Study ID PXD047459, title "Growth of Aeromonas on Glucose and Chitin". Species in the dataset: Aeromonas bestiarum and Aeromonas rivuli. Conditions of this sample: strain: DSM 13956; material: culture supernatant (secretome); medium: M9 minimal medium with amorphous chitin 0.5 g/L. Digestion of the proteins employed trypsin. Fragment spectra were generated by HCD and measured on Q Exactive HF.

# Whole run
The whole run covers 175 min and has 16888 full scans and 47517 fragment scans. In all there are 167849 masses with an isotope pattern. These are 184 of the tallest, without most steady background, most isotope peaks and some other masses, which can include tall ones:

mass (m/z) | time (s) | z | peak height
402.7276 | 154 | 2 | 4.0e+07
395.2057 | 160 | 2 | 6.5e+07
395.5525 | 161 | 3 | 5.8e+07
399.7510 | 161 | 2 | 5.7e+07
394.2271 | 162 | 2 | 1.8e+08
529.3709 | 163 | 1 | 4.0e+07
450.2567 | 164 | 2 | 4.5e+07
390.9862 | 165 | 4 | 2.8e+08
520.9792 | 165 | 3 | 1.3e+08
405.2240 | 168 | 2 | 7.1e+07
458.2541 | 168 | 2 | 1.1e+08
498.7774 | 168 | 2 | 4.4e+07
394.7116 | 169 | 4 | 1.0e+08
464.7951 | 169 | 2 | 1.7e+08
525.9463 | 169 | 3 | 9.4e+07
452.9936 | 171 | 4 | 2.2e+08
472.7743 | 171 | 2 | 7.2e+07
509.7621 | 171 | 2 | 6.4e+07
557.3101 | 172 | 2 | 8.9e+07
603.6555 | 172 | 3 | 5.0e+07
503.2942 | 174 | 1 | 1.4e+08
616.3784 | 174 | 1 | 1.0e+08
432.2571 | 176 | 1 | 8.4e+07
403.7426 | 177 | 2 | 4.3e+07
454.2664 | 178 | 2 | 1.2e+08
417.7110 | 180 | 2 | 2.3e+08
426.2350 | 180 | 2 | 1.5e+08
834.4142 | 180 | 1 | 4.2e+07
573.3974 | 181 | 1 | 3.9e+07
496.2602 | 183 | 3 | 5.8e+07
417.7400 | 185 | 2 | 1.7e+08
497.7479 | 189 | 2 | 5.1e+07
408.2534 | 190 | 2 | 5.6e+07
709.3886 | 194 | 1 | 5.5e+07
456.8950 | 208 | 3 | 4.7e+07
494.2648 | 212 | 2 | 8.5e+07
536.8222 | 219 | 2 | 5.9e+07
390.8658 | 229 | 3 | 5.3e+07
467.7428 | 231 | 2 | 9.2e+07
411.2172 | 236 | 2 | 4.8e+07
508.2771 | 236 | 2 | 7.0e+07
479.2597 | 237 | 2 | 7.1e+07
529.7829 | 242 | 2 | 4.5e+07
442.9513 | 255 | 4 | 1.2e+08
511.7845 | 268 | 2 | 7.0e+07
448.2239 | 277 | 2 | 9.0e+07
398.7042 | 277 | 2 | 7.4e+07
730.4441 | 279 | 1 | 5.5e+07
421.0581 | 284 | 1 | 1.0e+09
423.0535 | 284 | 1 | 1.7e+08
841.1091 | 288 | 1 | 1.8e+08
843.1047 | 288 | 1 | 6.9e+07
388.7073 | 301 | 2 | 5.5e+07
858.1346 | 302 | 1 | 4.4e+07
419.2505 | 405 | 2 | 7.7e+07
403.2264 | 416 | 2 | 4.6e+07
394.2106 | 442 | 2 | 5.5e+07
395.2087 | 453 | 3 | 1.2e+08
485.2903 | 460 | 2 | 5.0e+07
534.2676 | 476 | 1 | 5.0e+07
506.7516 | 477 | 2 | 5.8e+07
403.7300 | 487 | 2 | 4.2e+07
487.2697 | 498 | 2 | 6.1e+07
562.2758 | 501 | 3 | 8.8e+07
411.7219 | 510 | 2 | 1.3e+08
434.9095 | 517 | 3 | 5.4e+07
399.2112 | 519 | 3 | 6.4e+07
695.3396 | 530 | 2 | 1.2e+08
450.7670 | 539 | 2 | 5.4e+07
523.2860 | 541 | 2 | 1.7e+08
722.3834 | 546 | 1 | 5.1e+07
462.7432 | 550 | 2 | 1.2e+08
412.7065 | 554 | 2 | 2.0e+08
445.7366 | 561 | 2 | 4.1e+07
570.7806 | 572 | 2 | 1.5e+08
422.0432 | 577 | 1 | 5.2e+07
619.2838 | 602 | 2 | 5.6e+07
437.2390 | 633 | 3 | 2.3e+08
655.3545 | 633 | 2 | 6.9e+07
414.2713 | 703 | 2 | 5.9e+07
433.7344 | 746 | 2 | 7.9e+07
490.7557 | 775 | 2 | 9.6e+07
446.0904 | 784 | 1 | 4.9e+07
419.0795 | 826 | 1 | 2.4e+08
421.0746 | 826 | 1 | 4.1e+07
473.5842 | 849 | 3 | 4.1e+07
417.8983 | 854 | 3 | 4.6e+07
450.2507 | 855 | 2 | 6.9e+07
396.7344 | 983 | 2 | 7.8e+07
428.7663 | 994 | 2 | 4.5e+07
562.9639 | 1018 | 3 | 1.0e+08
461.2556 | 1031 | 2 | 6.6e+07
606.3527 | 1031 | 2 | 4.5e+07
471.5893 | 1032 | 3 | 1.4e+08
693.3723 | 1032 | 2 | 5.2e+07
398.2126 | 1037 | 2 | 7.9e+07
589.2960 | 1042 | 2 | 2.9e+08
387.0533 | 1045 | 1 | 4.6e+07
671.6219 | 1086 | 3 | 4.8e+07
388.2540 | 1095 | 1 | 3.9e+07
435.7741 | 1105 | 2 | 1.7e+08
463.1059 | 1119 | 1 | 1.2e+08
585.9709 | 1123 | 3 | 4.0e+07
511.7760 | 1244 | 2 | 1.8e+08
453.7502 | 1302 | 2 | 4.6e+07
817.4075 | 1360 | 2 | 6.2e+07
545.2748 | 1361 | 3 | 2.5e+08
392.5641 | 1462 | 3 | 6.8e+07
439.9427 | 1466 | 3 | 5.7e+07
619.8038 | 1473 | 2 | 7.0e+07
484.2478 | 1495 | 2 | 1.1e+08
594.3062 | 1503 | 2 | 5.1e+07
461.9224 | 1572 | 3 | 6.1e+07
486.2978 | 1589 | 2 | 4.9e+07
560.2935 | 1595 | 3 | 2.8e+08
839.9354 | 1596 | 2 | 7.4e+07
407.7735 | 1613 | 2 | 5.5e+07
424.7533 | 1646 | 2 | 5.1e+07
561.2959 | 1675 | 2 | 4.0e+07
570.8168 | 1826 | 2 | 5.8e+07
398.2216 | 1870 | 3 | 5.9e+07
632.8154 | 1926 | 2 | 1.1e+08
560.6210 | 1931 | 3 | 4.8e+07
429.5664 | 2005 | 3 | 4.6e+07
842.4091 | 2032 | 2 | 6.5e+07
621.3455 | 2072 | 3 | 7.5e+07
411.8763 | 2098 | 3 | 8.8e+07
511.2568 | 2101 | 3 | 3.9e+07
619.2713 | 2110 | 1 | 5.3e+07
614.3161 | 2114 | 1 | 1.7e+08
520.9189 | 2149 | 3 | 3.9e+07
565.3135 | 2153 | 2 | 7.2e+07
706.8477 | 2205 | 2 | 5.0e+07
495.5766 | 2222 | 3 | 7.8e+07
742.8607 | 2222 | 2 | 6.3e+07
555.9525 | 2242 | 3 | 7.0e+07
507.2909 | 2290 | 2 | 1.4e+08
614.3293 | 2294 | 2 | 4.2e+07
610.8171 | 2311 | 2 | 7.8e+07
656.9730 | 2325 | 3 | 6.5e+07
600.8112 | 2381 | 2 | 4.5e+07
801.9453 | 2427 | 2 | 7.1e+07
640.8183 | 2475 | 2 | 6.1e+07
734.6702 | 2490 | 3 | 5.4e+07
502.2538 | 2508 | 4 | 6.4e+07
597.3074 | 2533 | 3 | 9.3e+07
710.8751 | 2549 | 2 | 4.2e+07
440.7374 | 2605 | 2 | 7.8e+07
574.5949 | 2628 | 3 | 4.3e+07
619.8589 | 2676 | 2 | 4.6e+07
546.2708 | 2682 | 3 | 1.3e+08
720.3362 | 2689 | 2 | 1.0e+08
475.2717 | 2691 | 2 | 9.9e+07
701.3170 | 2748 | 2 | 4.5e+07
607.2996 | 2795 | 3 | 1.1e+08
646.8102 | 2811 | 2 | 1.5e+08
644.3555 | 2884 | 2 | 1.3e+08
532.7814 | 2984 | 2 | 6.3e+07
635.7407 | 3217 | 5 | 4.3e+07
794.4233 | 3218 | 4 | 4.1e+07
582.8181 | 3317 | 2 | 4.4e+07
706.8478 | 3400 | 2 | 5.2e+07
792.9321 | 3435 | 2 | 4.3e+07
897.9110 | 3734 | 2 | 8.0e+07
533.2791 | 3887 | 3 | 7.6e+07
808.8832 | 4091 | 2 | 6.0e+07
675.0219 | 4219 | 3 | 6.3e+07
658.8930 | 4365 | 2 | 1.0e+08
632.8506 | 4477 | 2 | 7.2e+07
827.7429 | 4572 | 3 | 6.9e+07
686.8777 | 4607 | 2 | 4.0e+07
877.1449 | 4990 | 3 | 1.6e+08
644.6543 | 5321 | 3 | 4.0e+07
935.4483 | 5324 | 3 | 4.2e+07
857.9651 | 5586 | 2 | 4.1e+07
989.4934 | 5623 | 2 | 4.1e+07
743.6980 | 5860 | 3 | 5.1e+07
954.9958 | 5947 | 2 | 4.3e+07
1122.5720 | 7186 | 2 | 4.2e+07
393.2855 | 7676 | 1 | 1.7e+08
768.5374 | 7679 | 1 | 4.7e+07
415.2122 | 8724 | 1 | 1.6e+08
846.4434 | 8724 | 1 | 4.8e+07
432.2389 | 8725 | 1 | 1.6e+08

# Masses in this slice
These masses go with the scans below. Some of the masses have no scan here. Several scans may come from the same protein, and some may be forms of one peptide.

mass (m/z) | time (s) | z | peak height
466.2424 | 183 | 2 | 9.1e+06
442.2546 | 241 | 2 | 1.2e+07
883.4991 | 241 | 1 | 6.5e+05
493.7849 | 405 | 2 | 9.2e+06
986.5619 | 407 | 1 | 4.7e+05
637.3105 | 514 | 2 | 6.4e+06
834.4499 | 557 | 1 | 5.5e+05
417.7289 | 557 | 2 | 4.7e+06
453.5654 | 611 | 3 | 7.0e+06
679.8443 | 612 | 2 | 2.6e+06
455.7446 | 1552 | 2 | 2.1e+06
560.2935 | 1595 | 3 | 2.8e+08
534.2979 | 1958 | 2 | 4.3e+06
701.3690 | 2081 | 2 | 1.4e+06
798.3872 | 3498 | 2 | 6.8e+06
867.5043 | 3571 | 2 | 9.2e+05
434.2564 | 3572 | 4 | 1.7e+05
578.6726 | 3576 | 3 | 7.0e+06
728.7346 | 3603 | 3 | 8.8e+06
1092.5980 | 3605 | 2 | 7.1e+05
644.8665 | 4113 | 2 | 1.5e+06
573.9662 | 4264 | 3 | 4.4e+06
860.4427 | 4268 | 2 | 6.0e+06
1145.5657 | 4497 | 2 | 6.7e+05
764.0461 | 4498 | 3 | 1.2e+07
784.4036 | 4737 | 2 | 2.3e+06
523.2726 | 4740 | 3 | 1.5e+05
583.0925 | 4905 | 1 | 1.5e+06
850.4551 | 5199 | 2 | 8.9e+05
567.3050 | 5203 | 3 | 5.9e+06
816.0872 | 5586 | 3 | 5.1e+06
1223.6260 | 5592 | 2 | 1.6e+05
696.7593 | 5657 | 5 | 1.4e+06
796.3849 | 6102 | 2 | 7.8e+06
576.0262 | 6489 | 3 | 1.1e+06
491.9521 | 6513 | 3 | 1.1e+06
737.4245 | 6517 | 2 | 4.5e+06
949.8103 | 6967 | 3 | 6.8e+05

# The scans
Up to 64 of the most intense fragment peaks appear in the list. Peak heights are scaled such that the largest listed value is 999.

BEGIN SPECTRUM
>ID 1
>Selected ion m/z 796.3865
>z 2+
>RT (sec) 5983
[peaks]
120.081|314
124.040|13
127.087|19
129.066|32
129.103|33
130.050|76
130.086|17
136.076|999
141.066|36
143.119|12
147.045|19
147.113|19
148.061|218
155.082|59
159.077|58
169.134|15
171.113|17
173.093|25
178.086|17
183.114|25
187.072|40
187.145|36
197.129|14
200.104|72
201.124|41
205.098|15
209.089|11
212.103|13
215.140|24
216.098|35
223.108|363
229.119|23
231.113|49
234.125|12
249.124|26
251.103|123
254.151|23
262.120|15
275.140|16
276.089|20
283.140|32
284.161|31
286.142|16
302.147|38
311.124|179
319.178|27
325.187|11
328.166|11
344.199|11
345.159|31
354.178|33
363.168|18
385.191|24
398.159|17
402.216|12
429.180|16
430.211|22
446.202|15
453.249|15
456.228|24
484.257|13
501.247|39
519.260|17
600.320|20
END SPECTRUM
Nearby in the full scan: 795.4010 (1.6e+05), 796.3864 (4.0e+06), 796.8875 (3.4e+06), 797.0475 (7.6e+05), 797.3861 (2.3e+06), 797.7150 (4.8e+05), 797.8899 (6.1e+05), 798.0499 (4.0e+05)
Proposed sequence: AGAFTAVTNFTLSYE
ID confidence: 0.90
Alternatives: none found
Annotation:
m/z 120.08: imm. F
m/z 129.07: b2
m/z 130.05: y1-H2O
m/z 136.08: imm. Y
m/z 143.12: int(AV-CO)
m/z 148.06: y1
m/z 155.08: int(TA-H2O)
m/z 171.11: int(AV)
m/z 173.09: int(TA)
m/z 183.11: int(VT-H2O)
m/z 187.15: int(TL-CO)
m/z 197.13: int(TL-H2O)
m/z 200.10: b3
m/z 201.12: int(VT)
m/z 215.14: int(TL)
m/z 216.10: int(TN)
m/z 223.11: int(SY-CO)
m/z 231.11: int(FT-H2O)
m/z 234.13: int(NF-CO)
m/z 249.12: int(FT)
m/z 251.10: int(SY)
m/z 262.12: int(NF)
m/z 311.12: y2
m/z 345.16: int(TNF-H2O)
m/z 363.17: int(TNF)
m/z 398.16: y3
m/z 430.21: b5-H2O
m/z 501.25: b6-H2O
m/z 519.26: b6
m/z 600.32: b7-H2O

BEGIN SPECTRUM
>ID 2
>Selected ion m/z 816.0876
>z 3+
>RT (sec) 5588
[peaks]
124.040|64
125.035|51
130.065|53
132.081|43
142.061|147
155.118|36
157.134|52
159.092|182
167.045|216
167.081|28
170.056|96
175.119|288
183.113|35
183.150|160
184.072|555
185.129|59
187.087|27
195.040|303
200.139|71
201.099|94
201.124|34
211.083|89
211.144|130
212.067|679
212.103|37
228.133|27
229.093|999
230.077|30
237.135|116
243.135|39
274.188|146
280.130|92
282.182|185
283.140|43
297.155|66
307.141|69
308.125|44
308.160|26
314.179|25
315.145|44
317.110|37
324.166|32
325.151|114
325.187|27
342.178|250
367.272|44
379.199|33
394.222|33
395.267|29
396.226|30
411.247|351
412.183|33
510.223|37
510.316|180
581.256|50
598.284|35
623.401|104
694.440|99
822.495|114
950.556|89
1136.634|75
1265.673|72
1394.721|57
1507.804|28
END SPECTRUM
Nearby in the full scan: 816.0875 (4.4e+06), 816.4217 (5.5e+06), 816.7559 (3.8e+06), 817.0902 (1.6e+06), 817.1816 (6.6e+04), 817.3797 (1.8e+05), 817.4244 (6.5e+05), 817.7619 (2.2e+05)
Proposed sequence: NNISDNPLALEEWQQALVHVR
ID confidence: 0.99
Alternatives: none found
Annotation:
m/z 157.13: int(LA-CO)
m/z 159.09: imm. W
m/z 175.12: y1
m/z 183.11: int(IS-H2O)
m/z 183.15: int(PL-CO)
m/z 185.13: int(LA)
m/z 200.14: int(NI-CO)
m/z 201.10: a2
m/z 201.12: int(IS)
m/z 211.08: b2-H2O
m/z 211.14: int(PL)
m/z 212.07: b2-NH3
m/z 212.10: int(NP)
m/z 228.13: int(NI)
m/z 229.09: b2
m/z 230.08: int(DN)
m/z 237.14: int(VH)
m/z 243.14: int(LE)
m/z 274.19: y2
m/z 282.18: int(PLA)
m/z 314.18: a3
m/z 315.15: int(WQ)
m/z 317.11: int(SDN)
m/z 324.17: b3-H2O
m/z 325.15: b3-NH3
m/z 325.19: int(NPL)
m/z 342.18: b3
m/z 394.22: y3-NH3
m/z 395.27: int(PLAL)
m/z 396.23: int(NPLA)
m/z 411.25: y3
m/z 412.18: b4-NH3
m/z 510.32: y4
m/z 623.40: y5
m/z 694.44: y6
m/z 822.50: y7
m/z 950.56: y8
m/z 1136.63: y9
m/z 1265.67: y10
m/z 1394.72: y11
m/z 1507.80: y12

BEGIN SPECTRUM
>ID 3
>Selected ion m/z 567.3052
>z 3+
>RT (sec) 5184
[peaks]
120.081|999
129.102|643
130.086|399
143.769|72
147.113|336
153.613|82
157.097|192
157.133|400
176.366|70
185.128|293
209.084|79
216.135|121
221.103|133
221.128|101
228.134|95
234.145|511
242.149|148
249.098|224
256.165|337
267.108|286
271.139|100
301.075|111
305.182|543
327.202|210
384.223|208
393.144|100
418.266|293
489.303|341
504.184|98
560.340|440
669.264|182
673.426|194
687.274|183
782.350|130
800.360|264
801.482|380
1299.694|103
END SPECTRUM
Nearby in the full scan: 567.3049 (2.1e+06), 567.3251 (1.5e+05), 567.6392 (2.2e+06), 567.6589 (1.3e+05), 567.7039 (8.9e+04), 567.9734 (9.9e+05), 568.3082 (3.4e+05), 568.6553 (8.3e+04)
Proposed sequence: EHEGSFLVGALAAIASK
ID confidence: 0.99
Alternatives: none found
Annotation:
m/z 120.08: imm. F
m/z 129.10: y1-H2O
m/z 130.09: y1-NH3
m/z 147.11: y1
m/z 157.10: int(VG)
m/z 157.13: int(AL-CO)
m/z 185.13: int(AL)
m/z 216.14: y2-H2O
m/z 228.13: int(VGA)
m/z 234.15: y2
m/z 242.15: int(GAL)
m/z 249.10: b2-H2O
m/z 256.17: int(ALA)
m/z 267.11: b2
m/z 305.18: y3
m/z 327.20: int(ALAA)
m/z 418.27: y4
m/z 489.30: y5
m/z 560.34: y6
m/z 669.26: b6-H2O
m/z 673.43: y7
m/z 687.27: b6
m/z 782.35: b7-H2O
m/z 800.36: b7
m/z 801.48: y9

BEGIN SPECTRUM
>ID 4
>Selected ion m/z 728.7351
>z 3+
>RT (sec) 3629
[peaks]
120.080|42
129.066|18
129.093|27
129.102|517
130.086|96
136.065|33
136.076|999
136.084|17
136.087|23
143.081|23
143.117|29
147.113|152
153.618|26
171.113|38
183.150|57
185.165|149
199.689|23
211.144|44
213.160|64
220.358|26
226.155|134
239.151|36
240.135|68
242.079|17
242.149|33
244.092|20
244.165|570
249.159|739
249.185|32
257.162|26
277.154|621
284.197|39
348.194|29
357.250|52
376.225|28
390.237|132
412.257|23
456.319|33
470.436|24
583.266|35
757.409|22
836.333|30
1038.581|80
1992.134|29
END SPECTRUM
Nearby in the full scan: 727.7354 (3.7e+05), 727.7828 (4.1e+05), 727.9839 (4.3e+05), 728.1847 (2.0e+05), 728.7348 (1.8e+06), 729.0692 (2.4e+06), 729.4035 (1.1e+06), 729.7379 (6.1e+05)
Proposed sequence: IYLVAADGSQKPLAEGDVLPK
ID confidence: 0.90
Alternatives: none found
Annotation:
m/z 129.10: y1-H2O
m/z 130.09: y1-NH3
m/z 136.08: imm. Y
m/z 143.08: int(AA)
m/z 143.12: int(VA-CO)
m/z 147.11: y1
m/z 171.11: int(VA)
m/z 183.15: int(PL-CO)
m/z 185.17: int(LV-CO)
m/z 211.14: int(PL)
m/z 213.16: int(LV)
m/z 226.16: y2-H2O
m/z 242.15: int(VAA)
m/z 244.09: int(ADG)
m/z 244.17: y2
m/z 249.16: a2
m/z 257.16: int(QK)
m/z 277.15: b2
m/z 284.20: int(LVA)
m/z 357.25: y3
m/z 376.23: int(YLV)
m/z 390.24: b3
m/z 456.32: y4
m/z 757.41: y7
m/z 1038.58: y10

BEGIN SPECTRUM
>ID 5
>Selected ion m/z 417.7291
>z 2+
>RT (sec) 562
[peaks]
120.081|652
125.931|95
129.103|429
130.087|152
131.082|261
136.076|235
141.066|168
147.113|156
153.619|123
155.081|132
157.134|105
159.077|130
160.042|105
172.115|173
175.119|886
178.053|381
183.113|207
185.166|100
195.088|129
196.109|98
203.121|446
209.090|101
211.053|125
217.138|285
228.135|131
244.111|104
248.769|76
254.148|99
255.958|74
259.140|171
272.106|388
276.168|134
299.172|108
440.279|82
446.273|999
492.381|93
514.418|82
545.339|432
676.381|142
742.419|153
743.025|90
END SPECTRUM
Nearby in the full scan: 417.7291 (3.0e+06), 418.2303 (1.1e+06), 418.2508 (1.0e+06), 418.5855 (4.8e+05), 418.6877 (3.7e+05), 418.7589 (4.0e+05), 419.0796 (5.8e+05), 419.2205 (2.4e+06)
Proposed sequence: GTMVGLTR
ID confidence: 0.99
Alternatives: none found
Annotation:
m/z 131.08: a2
m/z 141.07: b2-H2O
m/z 159.08: b2
m/z 175.12: y1
m/z 259.14: y2-NH3
m/z 272.11: b3-H2O
m/z 276.17: y2
m/z 446.27: y4
m/z 545.34: y5
m/z 676.38: y6

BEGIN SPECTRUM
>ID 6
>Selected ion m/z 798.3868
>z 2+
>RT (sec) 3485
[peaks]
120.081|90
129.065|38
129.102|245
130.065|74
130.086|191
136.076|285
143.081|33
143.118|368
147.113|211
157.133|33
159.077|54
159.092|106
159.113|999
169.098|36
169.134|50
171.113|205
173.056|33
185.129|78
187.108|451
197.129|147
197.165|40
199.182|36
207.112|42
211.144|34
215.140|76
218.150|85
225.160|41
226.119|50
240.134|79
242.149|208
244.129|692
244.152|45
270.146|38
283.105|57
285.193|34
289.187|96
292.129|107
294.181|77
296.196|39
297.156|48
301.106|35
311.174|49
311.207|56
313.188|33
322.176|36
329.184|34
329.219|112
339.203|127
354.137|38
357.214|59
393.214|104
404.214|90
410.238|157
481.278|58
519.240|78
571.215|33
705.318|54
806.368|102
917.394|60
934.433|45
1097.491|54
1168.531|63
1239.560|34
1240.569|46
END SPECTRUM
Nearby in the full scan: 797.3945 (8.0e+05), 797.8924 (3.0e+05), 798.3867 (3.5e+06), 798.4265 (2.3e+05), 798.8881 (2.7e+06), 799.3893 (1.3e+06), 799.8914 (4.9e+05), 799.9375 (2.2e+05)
Proposed sequence: SVGLAAYQTWDDAAK
ID confidence: 0.99
Alternatives: none found
Annotation:
m/z 129.10: y1-H2O
m/z 130.09: y1-NH3
m/z 136.08: imm. Y
m/z 143.08: int(AA)
m/z 143.12: int(GL-CO)
m/z 147.11: y1
m/z 157.13: int(LA-CO)
m/z 159.09: imm. W
m/z 159.11: a2
m/z 169.10: b2-H2O
m/z 171.11: int(GL)
m/z 185.13: int(LA)
m/z 187.11: b2
m/z 218.15: y2
m/z 226.12: b3-H2O
m/z 242.15: int(GLA)
m/z 244.13: b3
m/z 289.19: y3
m/z 292.13: int(YQ)
m/z 313.19: int(GLAA)
m/z 329.22: a4
m/z 339.20: b4-H2O
m/z 357.21: b4
m/z 404.21: y4
m/z 410.24: b5-H2O
m/z 481.28: b6-H2O
m/z 519.24: y5
m/z 705.32: y6
m/z 806.37: y7
m/z 917.39: y8-NH3
m/z 934.43: y8
m/z 1097.49: y9
m/z 1168.53: y10
m/z 1239.56: y11
m/z 1240.57: y11 isotope

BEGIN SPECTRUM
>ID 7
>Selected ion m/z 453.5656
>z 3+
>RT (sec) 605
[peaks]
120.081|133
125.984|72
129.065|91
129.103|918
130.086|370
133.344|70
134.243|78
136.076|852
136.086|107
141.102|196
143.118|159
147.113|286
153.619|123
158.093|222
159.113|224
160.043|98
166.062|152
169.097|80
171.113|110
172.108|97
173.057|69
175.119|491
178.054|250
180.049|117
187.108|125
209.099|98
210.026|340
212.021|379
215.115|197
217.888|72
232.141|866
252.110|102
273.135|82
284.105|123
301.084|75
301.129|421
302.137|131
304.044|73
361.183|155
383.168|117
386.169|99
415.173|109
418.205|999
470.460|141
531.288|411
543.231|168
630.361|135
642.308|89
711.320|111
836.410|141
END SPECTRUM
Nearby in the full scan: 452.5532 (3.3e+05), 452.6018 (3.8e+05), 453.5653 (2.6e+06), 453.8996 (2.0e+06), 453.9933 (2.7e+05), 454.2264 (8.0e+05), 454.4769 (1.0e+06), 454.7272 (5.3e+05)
Proposed sequence: YHNQVSVLGEGR
ID confidence: 0.99
Alternatives: none found
Annotation:
m/z 136.08: imm. Y
m/z 143.12: int(LG-CO)
m/z 158.09: y1-NH3
m/z 159.11: int(VS-CO)
m/z 169.10: int(VS-H2O)
m/z 171.11: int(LG)
m/z 175.12: y1
m/z 187.11: int(VS)
m/z 215.12: y2-NH3
m/z 232.14: y2
m/z 252.11: int(HN)
m/z 273.14: a2
m/z 301.13: b2
m/z 361.18: y3
m/z 415.17: b3
m/z 418.21: y4
m/z 531.29: y5
m/z 543.23: b4
m/z 630.36: y6
m/z 711.32: b6-H2O

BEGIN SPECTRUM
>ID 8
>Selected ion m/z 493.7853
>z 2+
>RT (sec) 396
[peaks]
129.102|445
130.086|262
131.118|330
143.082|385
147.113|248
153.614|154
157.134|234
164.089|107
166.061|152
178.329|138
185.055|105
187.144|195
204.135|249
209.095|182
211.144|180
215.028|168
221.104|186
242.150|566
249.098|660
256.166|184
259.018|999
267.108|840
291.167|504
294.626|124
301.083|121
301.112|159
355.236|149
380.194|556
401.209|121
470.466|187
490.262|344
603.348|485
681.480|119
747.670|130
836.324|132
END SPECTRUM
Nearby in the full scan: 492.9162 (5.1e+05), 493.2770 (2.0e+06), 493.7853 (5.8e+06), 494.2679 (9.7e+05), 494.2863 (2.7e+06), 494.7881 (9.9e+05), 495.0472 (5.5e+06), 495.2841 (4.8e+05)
Proposed sequence: AALQIAQSGK
ID confidence: 0.98
Alternatives: none found
Annotation:
m/z 129.10: y1-H2O
m/z 130.09: y1-NH3
m/z 143.08: b2
m/z 147.11: y1
m/z 204.14: y2
m/z 256.17: b3
m/z 291.17: y3
m/z 355.24: int(LQI)
m/z 490.26: y5
m/z 603.35: y6

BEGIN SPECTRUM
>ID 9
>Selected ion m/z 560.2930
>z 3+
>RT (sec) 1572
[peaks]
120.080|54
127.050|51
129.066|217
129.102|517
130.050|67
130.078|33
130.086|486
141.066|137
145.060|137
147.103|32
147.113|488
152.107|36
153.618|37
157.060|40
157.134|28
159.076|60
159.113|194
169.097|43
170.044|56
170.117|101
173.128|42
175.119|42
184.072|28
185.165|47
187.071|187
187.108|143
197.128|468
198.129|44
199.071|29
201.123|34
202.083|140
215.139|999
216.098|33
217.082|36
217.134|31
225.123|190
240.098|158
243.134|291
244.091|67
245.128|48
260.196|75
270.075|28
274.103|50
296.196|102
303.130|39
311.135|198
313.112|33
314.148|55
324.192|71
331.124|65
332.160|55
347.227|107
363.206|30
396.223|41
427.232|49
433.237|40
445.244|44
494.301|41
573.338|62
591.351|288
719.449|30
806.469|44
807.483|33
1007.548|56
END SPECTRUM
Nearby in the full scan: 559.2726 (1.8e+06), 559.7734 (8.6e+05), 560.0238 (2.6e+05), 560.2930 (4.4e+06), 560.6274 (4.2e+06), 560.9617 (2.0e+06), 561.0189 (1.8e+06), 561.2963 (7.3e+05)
Proposed sequence: ELANGGESNSKPFSIK via the M+1 peak
ID confidence: 0.75
Alternatives: ELAN[Deamidated]GGESNSKPFSIK, 0.10
Annotation for the first candidate:
m/z 120.08: imm. F
m/z 129.10: y1-H2O
m/z 130.09: y1-NH3
m/z 147.11: y1
m/z 159.08: int(GE-CO)
m/z 173.13: int(SI-CO)
m/z 184.07: int(SN-H2O)
m/z 187.07: int(GE)
m/z 199.07: int(ES-H2O)
m/z 201.12: int(SI)
m/z 202.08: int(SN)
m/z 215.14: a2
m/z 217.08: int(ES)
m/z 217.13: int(PF-CO)
m/z 225.12: b2-H2O
m/z 243.13: b2
m/z 244.09: int(GGE)
m/z 245.13: int(PF)
m/z 260.20: y2
m/z 274.10: int(GES)
m/z 313.11: int(ESN-H2O)
m/z 314.15: int(PFS-H2O)
m/z 331.12: int(ESN)
m/z 332.16: int(PFS)
m/z 347.23: y3
m/z 427.23: int(NSKP)
m/z 445.24: int(PFSI)
m/z 494.30: y4
m/z 573.34: y5-H2O
m/z 591.35: y5
m/z 719.45: y6
m/z 806.47: y7
m/z 1007.55: y9

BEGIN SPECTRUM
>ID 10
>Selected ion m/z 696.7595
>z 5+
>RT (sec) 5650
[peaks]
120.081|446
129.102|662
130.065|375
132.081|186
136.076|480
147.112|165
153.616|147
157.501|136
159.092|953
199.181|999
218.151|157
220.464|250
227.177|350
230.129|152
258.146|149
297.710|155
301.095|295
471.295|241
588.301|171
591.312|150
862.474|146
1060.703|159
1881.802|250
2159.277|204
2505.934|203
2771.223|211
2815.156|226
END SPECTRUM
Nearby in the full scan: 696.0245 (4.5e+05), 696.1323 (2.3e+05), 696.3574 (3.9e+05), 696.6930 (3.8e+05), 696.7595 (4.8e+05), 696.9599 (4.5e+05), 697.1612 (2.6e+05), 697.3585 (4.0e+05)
Proposed sequence: KADYLLTGVWAQSAVDEAHKYGDIQTFPGVAK via the M+1 peak
ID confidence: 0.60
Alternatives: none found
Annotation:
m/z 120.08: imm. F
m/z 129.10: y1-H2O
m/z 136.08: imm. Y
m/z 147.11: y1
m/z 159.09: imm. W
m/z 218.15: y2
m/z 258.15: int(TGV)
m/z 471.30: y5
m/z 591.31: b5
m/z 862.47: b8

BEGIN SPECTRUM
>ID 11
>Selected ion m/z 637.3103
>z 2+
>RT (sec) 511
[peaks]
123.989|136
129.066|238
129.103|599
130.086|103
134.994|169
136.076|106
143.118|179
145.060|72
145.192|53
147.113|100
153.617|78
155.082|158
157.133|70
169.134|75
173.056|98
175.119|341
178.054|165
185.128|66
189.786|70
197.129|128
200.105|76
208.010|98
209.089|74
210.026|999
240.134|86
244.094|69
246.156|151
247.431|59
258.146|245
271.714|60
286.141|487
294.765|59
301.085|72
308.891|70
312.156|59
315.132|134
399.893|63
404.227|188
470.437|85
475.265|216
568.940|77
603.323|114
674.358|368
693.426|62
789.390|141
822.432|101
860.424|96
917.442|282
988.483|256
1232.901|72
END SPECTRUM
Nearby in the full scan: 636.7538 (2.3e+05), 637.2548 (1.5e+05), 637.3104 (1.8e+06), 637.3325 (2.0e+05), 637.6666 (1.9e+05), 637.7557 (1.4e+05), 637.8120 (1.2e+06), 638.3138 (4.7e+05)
Proposed sequence: DGIAGADAQAGTAR
ID confidence: 0.99
Alternatives: none found
Annotation:
m/z 145.06: a2
m/z 173.06: b2
m/z 175.12: y1
m/z 200.11: int(AGA)
m/z 244.09: int(GAD)
m/z 246.16: y2
m/z 258.15: a3
m/z 286.14: b3
m/z 315.13: int(DAQ)
m/z 404.23: y4
m/z 475.27: y5
m/z 603.32: y6
m/z 674.36: y7
m/z 789.39: y8
m/z 860.42: y9
m/z 917.44: y10
m/z 988.48: y11

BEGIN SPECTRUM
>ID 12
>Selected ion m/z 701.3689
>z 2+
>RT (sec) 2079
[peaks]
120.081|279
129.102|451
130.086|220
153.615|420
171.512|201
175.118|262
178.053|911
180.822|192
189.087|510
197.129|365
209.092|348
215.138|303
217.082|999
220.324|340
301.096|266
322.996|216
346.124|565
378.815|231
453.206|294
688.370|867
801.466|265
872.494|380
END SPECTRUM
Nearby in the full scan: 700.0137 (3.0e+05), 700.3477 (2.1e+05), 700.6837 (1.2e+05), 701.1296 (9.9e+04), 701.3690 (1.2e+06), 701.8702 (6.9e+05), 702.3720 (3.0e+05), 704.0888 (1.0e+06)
Proposed sequence: SEEIAAIGITNQR
ID confidence: 0.95
Alternatives: none found
Annotation:
m/z 175.12: y1
m/z 189.09: a2
m/z 197.13: int(IT-H2O)
m/z 215.14: int(IT)
m/z 217.08: b2
m/z 346.12: b3
m/z 688.37: y6
m/z 801.47: y7
m/z 872.49: y8

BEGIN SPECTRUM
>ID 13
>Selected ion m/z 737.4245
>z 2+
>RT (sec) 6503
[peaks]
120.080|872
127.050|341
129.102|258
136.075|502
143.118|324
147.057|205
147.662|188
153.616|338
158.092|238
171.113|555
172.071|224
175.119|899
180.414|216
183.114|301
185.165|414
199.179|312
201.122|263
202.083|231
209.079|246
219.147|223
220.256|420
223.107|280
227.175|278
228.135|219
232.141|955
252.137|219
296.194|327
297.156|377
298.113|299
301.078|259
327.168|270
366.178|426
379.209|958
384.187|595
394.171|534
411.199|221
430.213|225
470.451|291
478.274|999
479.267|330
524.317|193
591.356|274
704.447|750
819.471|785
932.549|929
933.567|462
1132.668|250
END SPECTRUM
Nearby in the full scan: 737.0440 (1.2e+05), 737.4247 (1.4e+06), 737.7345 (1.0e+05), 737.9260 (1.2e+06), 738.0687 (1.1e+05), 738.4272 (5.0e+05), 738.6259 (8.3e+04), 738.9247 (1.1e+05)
Proposed sequence: LGGNSLLDLIVFGR
ID confidence: 0.99
Alternatives: none found
Annotation:
m/z 120.08: imm. F
m/z 143.12: a2
m/z 158.09: y1-NH3
m/z 171.11: b2
m/z 172.07: int(GN)
m/z 175.12: y1
m/z 183.11: int(SL-H2O)
m/z 199.18: int(LL-CO)
m/z 201.12: int(SL)
m/z 202.08: int(NS)
m/z 227.18: int(LL)
m/z 228.14: b3
m/z 232.14: y2
m/z 379.21: y3
m/z 411.20: b5-H2O
m/z 478.27: y4
m/z 591.36: y5
m/z 704.45: y6
m/z 819.47: y7
m/z 932.55: y8
m/z 1132.67: y10

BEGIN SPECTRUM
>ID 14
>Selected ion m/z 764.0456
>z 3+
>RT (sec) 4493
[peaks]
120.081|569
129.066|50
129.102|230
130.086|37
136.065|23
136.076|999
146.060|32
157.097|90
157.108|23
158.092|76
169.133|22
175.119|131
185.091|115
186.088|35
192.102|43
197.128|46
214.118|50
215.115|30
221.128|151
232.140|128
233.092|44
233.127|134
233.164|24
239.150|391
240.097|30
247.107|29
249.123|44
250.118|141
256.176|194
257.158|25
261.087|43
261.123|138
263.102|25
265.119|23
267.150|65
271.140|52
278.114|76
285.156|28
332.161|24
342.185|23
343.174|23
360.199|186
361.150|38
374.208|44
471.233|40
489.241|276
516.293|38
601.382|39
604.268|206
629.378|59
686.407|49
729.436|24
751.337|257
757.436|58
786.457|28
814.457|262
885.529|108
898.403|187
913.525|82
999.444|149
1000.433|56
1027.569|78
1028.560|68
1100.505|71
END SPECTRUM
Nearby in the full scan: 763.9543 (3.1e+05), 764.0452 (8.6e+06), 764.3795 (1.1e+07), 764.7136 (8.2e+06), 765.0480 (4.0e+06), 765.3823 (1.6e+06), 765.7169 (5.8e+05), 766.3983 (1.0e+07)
Proposed sequence: VRPYIGAGVNYTTFFDEQGR
ID confidence: 0.99
Alternatives: none found
Annotation:
m/z 120.08: b2-NH3^2+
m/z 129.07: int(GA)
m/z 129.10: int(GV-CO)
m/z 136.08: imm. Y
m/z 157.10: int(GV)
m/z 157.11: y1-H2O
m/z 158.09: y1-NH3
m/z 175.12: y1
m/z 186.09: int(QG)
m/z 214.12: int(VN)
m/z 215.12: y2-NH3
m/z 221.13: int(TF-CO)
m/z 232.14: y2
m/z 233.13: int(PY-CO)
m/z 239.15: b2-NH3
m/z 247.11: int(YT-H2O)
m/z 249.12: int(TF)
m/z 250.12: int(NY-CO)
m/z 256.18: b2
m/z 261.12: int(PY)
m/z 263.10: int(FD)
m/z 265.12: int(YT)
m/z 271.14: int(GVN)
m/z 278.11: int(NY)
m/z 285.16: int(GAGV)
m/z 343.17: y3-NH3
m/z 360.20: y3
m/z 374.21: int(PYI)
m/z 471.23: y4-H2O
m/z 489.24: y4
m/z 516.29: b4
m/z 601.38: a5
m/z 604.27: y5
m/z 629.38: b5
m/z 729.44: a7
m/z 751.34: y6
m/z 757.44: b7
m/z 786.46: a8
m/z 814.46: b8
m/z 885.53: a9
m/z 898.40: y7
m/z 913.53: b9
m/z 999.44: y8
m/z 1027.57: b10
m/z 1100.51: y9

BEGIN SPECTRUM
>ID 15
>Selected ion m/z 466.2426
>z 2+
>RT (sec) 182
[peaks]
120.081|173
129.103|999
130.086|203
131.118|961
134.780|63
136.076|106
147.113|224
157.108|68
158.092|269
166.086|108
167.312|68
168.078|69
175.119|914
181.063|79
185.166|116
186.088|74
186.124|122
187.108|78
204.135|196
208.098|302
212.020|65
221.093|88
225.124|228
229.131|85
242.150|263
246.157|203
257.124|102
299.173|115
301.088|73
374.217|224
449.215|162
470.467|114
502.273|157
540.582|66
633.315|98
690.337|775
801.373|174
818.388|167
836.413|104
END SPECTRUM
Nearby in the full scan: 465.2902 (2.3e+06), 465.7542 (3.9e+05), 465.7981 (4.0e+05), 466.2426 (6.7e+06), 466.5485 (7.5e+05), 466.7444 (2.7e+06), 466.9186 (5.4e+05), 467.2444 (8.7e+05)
Proposed sequence: IQGMQQAR
ID confidence: 0.99
Alternatives: none found
Annotation:
m/z 157.11: y1-H2O
m/z 158.09: y1-NH3
m/z 175.12: y1
m/z 186.09: int(QG)
m/z 225.12: b2-NH3
m/z 229.13: y2-NH3
m/z 242.15: b2
m/z 246.16: y2
m/z 257.12: int(QQ)
m/z 299.17: b3
m/z 374.22: y3
m/z 502.27: y4
m/z 633.32: y5
m/z 690.34: y6
m/z 801.37: y7-NH3
m/z 818.39: y7

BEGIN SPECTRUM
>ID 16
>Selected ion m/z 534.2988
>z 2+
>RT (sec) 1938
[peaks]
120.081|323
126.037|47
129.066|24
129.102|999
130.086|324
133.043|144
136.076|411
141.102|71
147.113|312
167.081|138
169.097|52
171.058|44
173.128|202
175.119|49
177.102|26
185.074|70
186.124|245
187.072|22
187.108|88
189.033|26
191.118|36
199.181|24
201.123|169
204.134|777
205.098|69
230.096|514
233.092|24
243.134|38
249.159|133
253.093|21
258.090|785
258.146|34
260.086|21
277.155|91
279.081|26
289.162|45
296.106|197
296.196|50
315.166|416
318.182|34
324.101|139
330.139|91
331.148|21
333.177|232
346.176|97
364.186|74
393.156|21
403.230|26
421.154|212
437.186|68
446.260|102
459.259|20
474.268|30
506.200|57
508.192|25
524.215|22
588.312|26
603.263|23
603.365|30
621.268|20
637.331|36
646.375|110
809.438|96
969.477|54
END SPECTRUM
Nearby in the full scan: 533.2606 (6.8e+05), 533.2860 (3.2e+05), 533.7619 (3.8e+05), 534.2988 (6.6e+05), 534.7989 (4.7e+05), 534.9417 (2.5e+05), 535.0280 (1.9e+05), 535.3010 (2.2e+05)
Proposed sequence: FGILYAGAQK
ID confidence: 0.50
Alternatives: FGIIYAGAQK, 0.50
Annotation for the first candidate:
m/z 120.08: imm. F
m/z 129.10: y1-H2O
m/z 130.09: y1-NH3
m/z 136.08: imm. Y
m/z 147.11: y1
m/z 177.10: a2
m/z 205.10: b2
m/z 258.15: y2-NH3
m/z 318.18: b3
m/z 403.23: y4
m/z 474.27: y5
m/z 637.33: y6

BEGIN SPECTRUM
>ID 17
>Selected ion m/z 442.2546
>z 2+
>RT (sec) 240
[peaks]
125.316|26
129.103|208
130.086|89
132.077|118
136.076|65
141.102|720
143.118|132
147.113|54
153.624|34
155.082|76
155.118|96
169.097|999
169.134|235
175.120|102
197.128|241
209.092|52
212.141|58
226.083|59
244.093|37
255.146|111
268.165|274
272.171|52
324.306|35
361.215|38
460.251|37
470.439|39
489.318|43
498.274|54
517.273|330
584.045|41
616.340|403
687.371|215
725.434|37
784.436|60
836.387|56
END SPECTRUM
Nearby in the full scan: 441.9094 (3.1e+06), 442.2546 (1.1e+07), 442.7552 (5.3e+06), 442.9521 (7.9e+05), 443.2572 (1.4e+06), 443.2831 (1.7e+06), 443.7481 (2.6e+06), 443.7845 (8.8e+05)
Proposed sequence: VPAVGSTPR
ID confidence: 0.99
Alternatives: none found
Annotation:
m/z 169.13: a2
m/z 175.12: y1
m/z 197.13: b2
m/z 255.15: y2-NH3
m/z 268.17: b3
m/z 272.17: y2
m/z 460.25: y4
m/z 517.27: y5
m/z 616.34: y6
m/z 687.37: y7
m/z 784.44: y8

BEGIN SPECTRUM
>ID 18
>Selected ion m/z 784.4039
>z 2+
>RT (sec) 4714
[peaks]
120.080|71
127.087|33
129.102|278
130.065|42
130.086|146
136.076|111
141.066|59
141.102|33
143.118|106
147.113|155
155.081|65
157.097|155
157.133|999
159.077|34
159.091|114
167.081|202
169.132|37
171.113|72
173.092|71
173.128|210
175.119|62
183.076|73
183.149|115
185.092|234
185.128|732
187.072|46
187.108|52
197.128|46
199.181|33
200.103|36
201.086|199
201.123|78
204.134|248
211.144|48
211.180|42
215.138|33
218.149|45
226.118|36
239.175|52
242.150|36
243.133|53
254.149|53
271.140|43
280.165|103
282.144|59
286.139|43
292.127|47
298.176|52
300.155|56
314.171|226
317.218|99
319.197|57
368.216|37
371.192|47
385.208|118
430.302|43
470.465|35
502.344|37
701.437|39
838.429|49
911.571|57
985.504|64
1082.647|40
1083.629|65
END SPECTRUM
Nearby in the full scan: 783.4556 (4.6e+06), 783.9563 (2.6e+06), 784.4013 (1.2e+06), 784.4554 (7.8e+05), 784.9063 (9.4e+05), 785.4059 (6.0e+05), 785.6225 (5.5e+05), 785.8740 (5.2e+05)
Proposed sequence: ADVPSIFDYQLTAK
ID confidence: 0.90
Alternatives: none found
Annotation:
m/z 120.08: imm. F
m/z 129.10: y1-H2O
m/z 130.09: y1-NH3
m/z 136.08: imm. Y
m/z 147.11: y1
m/z 159.08: a2
m/z 187.07: b2
m/z 201.12: y2-NH3
m/z 218.15: y2
m/z 286.14: b3
m/z 319.20: y3
m/z 838.43: y7
m/z 985.50: y8
Probable second peptide in the scan: AIEAVNGPIAQALLGK [z=2] - b2 185.13, y2 204.13, b3 314.17, y3 317.22, b4 385.21, y4 430.30

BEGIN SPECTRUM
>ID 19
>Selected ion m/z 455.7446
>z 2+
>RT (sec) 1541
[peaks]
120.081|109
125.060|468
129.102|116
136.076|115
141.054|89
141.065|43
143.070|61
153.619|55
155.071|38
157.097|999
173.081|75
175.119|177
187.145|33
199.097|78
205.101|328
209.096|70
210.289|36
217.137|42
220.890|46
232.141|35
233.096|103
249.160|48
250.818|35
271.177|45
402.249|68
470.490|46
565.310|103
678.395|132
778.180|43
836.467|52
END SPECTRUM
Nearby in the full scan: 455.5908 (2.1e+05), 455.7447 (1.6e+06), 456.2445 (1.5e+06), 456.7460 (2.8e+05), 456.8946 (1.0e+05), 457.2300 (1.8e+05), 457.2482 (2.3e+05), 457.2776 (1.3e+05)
Proposed sequence: TMLYNIR
ID confidence: 0.95
Alternatives: none found
Annotation:
m/z 136.08: imm. Y
m/z 175.12: y1
m/z 205.10: a2
m/z 233.10: b2
m/z 271.18: y2-NH3
m/z 402.25: y3
m/z 565.31: y4
m/z 678.40: y5

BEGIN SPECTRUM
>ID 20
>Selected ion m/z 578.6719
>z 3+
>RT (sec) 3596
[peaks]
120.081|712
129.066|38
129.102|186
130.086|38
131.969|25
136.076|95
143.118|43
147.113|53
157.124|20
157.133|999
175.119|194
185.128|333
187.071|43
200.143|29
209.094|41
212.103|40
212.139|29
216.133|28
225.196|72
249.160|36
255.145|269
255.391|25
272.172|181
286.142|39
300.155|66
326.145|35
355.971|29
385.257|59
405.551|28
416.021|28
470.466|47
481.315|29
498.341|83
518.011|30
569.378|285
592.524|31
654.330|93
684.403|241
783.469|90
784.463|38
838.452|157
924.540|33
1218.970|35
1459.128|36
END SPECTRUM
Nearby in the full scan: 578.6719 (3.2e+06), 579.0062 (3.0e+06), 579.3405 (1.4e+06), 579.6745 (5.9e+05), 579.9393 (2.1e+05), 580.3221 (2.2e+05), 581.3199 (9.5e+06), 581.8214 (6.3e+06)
Proposed sequence: ALATRPNNIVDAIIPR
ID confidence: 0.99
Alternatives: none found
Annotation:
m/z 157.13: a2
m/z 175.12: y1
m/z 185.13: b2
m/z 187.07: int(DA)
m/z 212.10: int(PN)
m/z 255.15: y2-NH3
m/z 272.17: y2
m/z 286.14: int(VDA)
m/z 300.16: int(DAI)
m/z 326.15: int(PNN)
m/z 385.26: y3
m/z 481.32: y4-NH3
m/z 498.34: y4
m/z 569.38: y5
m/z 684.40: y6
m/z 783.47: y7
m/z 838.45: b8

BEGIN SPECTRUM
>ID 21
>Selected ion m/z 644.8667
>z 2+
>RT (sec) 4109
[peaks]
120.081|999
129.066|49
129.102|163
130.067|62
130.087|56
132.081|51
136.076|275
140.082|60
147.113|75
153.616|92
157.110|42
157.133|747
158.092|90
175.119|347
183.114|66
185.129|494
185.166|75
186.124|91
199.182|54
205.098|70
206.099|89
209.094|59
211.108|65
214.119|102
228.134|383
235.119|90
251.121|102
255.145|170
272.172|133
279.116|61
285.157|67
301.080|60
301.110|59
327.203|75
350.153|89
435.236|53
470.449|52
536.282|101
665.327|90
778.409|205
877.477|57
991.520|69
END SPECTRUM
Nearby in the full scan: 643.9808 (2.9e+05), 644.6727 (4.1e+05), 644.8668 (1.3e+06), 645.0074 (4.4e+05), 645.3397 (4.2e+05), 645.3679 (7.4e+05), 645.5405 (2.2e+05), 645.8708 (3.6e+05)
Proposed sequence: ALLNVLETYPR
ID confidence: 0.99
Alternatives: none found
Annotation:
m/z 136.08: imm. Y
m/z 157.13: a2
m/z 158.09: y1-NH3
m/z 175.12: y1
m/z 185.13: b2
m/z 186.12: int(NV-CO)
m/z 214.12: int(NV)
m/z 228.13: int(LN)
m/z 255.15: y2-NH3
m/z 272.17: y2
m/z 327.20: int(LNV)
m/z 435.24: y3
m/z 536.28: y4
m/z 665.33: y5
m/z 778.41: y6
m/z 877.48: y7
m/z 991.52: y8

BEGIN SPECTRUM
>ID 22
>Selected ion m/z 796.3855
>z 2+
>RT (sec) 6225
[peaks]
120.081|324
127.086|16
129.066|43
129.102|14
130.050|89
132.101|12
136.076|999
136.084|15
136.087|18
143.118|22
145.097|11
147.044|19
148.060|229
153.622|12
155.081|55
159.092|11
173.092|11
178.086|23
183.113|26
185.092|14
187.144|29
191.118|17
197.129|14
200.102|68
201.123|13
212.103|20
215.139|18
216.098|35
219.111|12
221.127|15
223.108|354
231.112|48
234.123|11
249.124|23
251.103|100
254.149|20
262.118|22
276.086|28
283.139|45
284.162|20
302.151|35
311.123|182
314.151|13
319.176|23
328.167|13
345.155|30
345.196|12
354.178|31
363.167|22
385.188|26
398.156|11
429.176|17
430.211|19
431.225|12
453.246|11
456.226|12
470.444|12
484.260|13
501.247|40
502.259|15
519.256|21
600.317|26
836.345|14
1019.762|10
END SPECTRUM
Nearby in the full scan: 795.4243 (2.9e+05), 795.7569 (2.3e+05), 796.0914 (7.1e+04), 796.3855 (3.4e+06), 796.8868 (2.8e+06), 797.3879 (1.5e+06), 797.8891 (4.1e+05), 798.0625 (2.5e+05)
The same precursor as scan 1, but 4 min later. Shared peaks include that scan's b2, b3, b6, y1, y2 and y3.
Proposed sequence: AGAFTAVTNFTLSYE
ID confidence: 0.90
Alternatives: none found
Annotation:
m/z 120.08: imm. F
m/z 129.07: b2
m/z 130.05: y1-H2O
m/z 136.08: imm. Y
m/z 145.10: int(TA-CO)
m/z 148.06: y1
m/z 155.08: int(TA-H2O)
m/z 173.09: int(TA)
m/z 183.11: int(VT-H2O)
m/z 187.14: int(TL-CO)
m/z 191.12: int(AF-CO)
m/z 197.13: int(TL-H2O)
m/z 200.10: b3
m/z 201.12: int(VT)
m/z 215.14: int(TL)
m/z 216.10: int(TN)
m/z 219.11: int(AF)
m/z 221.13: int(FT-CO)
m/z 223.11: int(SY-CO)
m/z 231.11: int(FT-H2O)
m/z 234.12: int(NF-CO)
m/z 249.12: int(FT)
m/z 251.10: int(SY)
m/z 262.12: int(NF)
m/z 311.12: y2
m/z 345.16: int(TNF-H2O)
m/z 363.17: int(TNF)
m/z 398.16: y3
m/z 430.21: b5-H2O
m/z 501.25: b6-H2O
m/z 519.26: b6
m/z 600.32: b7-H2O

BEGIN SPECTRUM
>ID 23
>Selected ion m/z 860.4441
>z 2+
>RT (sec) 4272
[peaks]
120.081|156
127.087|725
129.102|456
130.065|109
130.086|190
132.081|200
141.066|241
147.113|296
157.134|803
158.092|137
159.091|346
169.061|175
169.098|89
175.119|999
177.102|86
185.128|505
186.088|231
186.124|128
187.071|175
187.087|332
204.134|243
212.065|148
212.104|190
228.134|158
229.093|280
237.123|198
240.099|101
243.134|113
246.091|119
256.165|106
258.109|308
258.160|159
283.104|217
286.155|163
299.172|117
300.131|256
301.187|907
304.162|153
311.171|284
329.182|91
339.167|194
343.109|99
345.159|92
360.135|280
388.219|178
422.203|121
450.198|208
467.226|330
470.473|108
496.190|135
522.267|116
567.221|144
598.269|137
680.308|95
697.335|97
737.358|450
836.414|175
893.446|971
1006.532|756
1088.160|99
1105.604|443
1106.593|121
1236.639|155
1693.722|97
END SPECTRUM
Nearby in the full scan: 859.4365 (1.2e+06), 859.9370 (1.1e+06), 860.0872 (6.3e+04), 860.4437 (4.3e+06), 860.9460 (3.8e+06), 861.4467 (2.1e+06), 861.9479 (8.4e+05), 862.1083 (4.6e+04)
Proposed sequence: ALANNMVIGVTQGFER
ID confidence: 0.99
Alternatives: none found
Annotation:
m/z 120.08: imm. F
m/z 157.13: a2
m/z 158.09: y1-NH3
m/z 175.12: y1
m/z 185.13: b2
m/z 186.09: int(AN)
m/z 229.09: int(NN)
m/z 246.09: int(NM)
m/z 256.17: b3
m/z 286.16: y2-H2O
m/z 299.17: int(LAN)
m/z 300.13: int(ANN)
m/z 304.16: y2
m/z 311.17: int(VTQ-H2O)
m/z 329.18: int(VTQ)
m/z 345.16: int(NMV)
m/z 360.14: int(NNM)
m/z 467.23: b5-NH3
m/z 598.27: b6-NH3
m/z 697.34: b7-NH3
m/z 737.36: y6
m/z 893.45: y8
m/z 1006.53: y9
m/z 1105.60: y10
m/z 1236.64: y11

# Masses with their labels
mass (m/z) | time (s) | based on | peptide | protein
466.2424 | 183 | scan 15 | IQGMQQAR | hisG
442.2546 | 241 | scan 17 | VPAVGSTPR | nqrA
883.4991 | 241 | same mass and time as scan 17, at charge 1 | VPAVGSTPR | nqrA
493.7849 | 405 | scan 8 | AALQIAQSGK | sdhA
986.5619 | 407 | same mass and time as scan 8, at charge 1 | AALQIAQSGK | sdhA
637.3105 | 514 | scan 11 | DGIAGADAQAGTAR | rplF
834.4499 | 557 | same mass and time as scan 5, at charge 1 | GTMVGLTR | glpK
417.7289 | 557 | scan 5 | GTMVGLTR | glpK
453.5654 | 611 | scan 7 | YHNQVSVLGEGR | nqrA
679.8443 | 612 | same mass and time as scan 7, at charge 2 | YHNQVSVLGEGR | nqrA
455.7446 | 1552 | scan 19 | TMLYNIR | glpK
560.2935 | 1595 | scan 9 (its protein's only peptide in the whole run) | ELANGGESNSKPFSIK via the M+1 peak (uncertain) | mrpA (rests on one peptide)
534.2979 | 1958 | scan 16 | FGILYAGAQK (I or L uncertain) | serC
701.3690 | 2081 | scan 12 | SEEIAAIGITNQR | glpK
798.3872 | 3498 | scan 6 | SVGLAAYQTWDDAAK | BMP family ABC transporter substrate-binding protein (A0AAP4JEX4)
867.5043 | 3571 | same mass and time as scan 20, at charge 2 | ALATRPNNIVDAIIPR | Chitinase (A0AAW7IJV5)
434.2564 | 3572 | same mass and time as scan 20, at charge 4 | ALATRPNNIVDAIIPR | Chitinase (A0AAW7IJV5)
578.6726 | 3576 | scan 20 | ALATRPNNIVDAIIPR | Chitinase (A0AAW7IJV5)
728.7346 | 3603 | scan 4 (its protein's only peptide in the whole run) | IYLVAADGSQKPLAEGDVLPK | Retention module-containing protein (A0ABT7Q5Q9) (rests on one peptide)
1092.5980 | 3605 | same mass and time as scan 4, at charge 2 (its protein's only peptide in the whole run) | IYLVAADGSQKPLAEGDVLPK | Retention module-containing protein (A0ABT7Q5Q9) (rests on one peptide)
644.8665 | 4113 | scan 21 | ALLNVLETYPR | NAD-glutamate dehydrogenase (A0ABT7PXY4)
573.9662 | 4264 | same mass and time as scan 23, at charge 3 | ALANNMVIGVTQGFER | rplF
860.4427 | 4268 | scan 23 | ALANNMVIGVTQGFER | rplF
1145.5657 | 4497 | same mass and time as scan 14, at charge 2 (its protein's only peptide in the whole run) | VRPYIGAGVNYTTFFDEQGR | Outer membrane beta-barrel protein (A0ABT7Q5J9) (rests on one peptide)
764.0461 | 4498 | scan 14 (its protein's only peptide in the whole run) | VRPYIGAGVNYTTFFDEQGR | Outer membrane beta-barrel protein (A0ABT7Q5J9) (rests on one peptide)
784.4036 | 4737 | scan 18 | ADVPSIFDYQLTAK | serC
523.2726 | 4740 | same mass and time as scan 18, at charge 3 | ADVPSIFDYQLTAK | serC
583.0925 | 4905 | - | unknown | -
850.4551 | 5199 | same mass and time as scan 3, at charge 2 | EHEGSFLVGALAAIASK | BMP family ABC transporter substrate-binding protein (A0AAP4JEX4)
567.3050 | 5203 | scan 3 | EHEGSFLVGALAAIASK | BMP family ABC transporter substrate-binding protein (A0AAP4JEX4)
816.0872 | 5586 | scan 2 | NNISDNPLALEEWQQALVHVR | Chitinase (A0AAW7IJV5)
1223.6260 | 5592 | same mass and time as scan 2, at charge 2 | NNISDNPLALEEWQQALVHVR | Chitinase (A0AAW7IJV5)
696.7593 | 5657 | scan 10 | KADYLLTGVWAQSAVDEAHKYGDIQTFPGVAK via the M+1 peak (uncertain) | serC, if the peptide is right
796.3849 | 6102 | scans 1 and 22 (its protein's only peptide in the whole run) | AGAFTAVTNFTLSYE | mrpA (rests on one peptide)
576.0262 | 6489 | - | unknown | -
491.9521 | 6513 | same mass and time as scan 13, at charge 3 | LGGNSLLDLIVFGR | sdhA
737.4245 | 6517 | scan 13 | LGGNSLLDLIVFGR | sdhA
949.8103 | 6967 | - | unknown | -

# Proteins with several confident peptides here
- Scans 1, 9 and 22: 2 peptides of Major MR/P fimbria protein (mrpA, A0A1Q8F0W5, Aeromonas veronii). These scans cover residues 63-78 and 166-180 of its 180 residues.
- Scans 2 and 20: 2 peptides of Chitinase (OB959_23495, A0AAW7IJV5, Aeromonas bestiarum). These scans cover residues 61-76 and 158-178 of its 483 residues.
- Scans 3 and 6: 2 peptides of BMP family ABC transporter substrate-binding protein (OB935_16615, A0AAP4JEX4, Aeromonas bestiarum). These scans cover residues 128-144 and 256-270 of its 332 residues.
- Scans 5, 12 and 19: 3 peptides of Glycerol kinase (glpK, A0AAW7HXQ0, Aeromonas bestiarum). These scans cover residues 73-85, 191-197 and 362-369 of its 500 residues.
- Scans 7 and 17: 2 peptides of Na(+)-translocating NADH-quinone reductase subunit A (nqrA, A0AAW7I9G8, Aeromonas bestiarum). These scans cover residues 140-148 and 320-331 of its 447 residues.
- Scans 8 and 13: 2 peptides of Succinate dehydrogenase flavoprotein subunit (sdhA, A0AAQ3BQ45, Aeromonas bestiarum). These scans cover residues 22-31 and 400-413 of its 588 residues.
- Scans 11 and 23: 2 peptides of Large ribosomal subunit protein uL6 (rplF, A0AAP4JGK1, Aeromonas bestiarum). These scans cover residues 56-85 of its 177 residues.
- Scans 16 and 18: 2 peptides of Phosphoserine aminotransferase (serC, A0AAW7I311, Aeromonas bestiarum). These scans cover residues 189-198 and 220-233 of its 362 residues. Scan 10 may belong here too.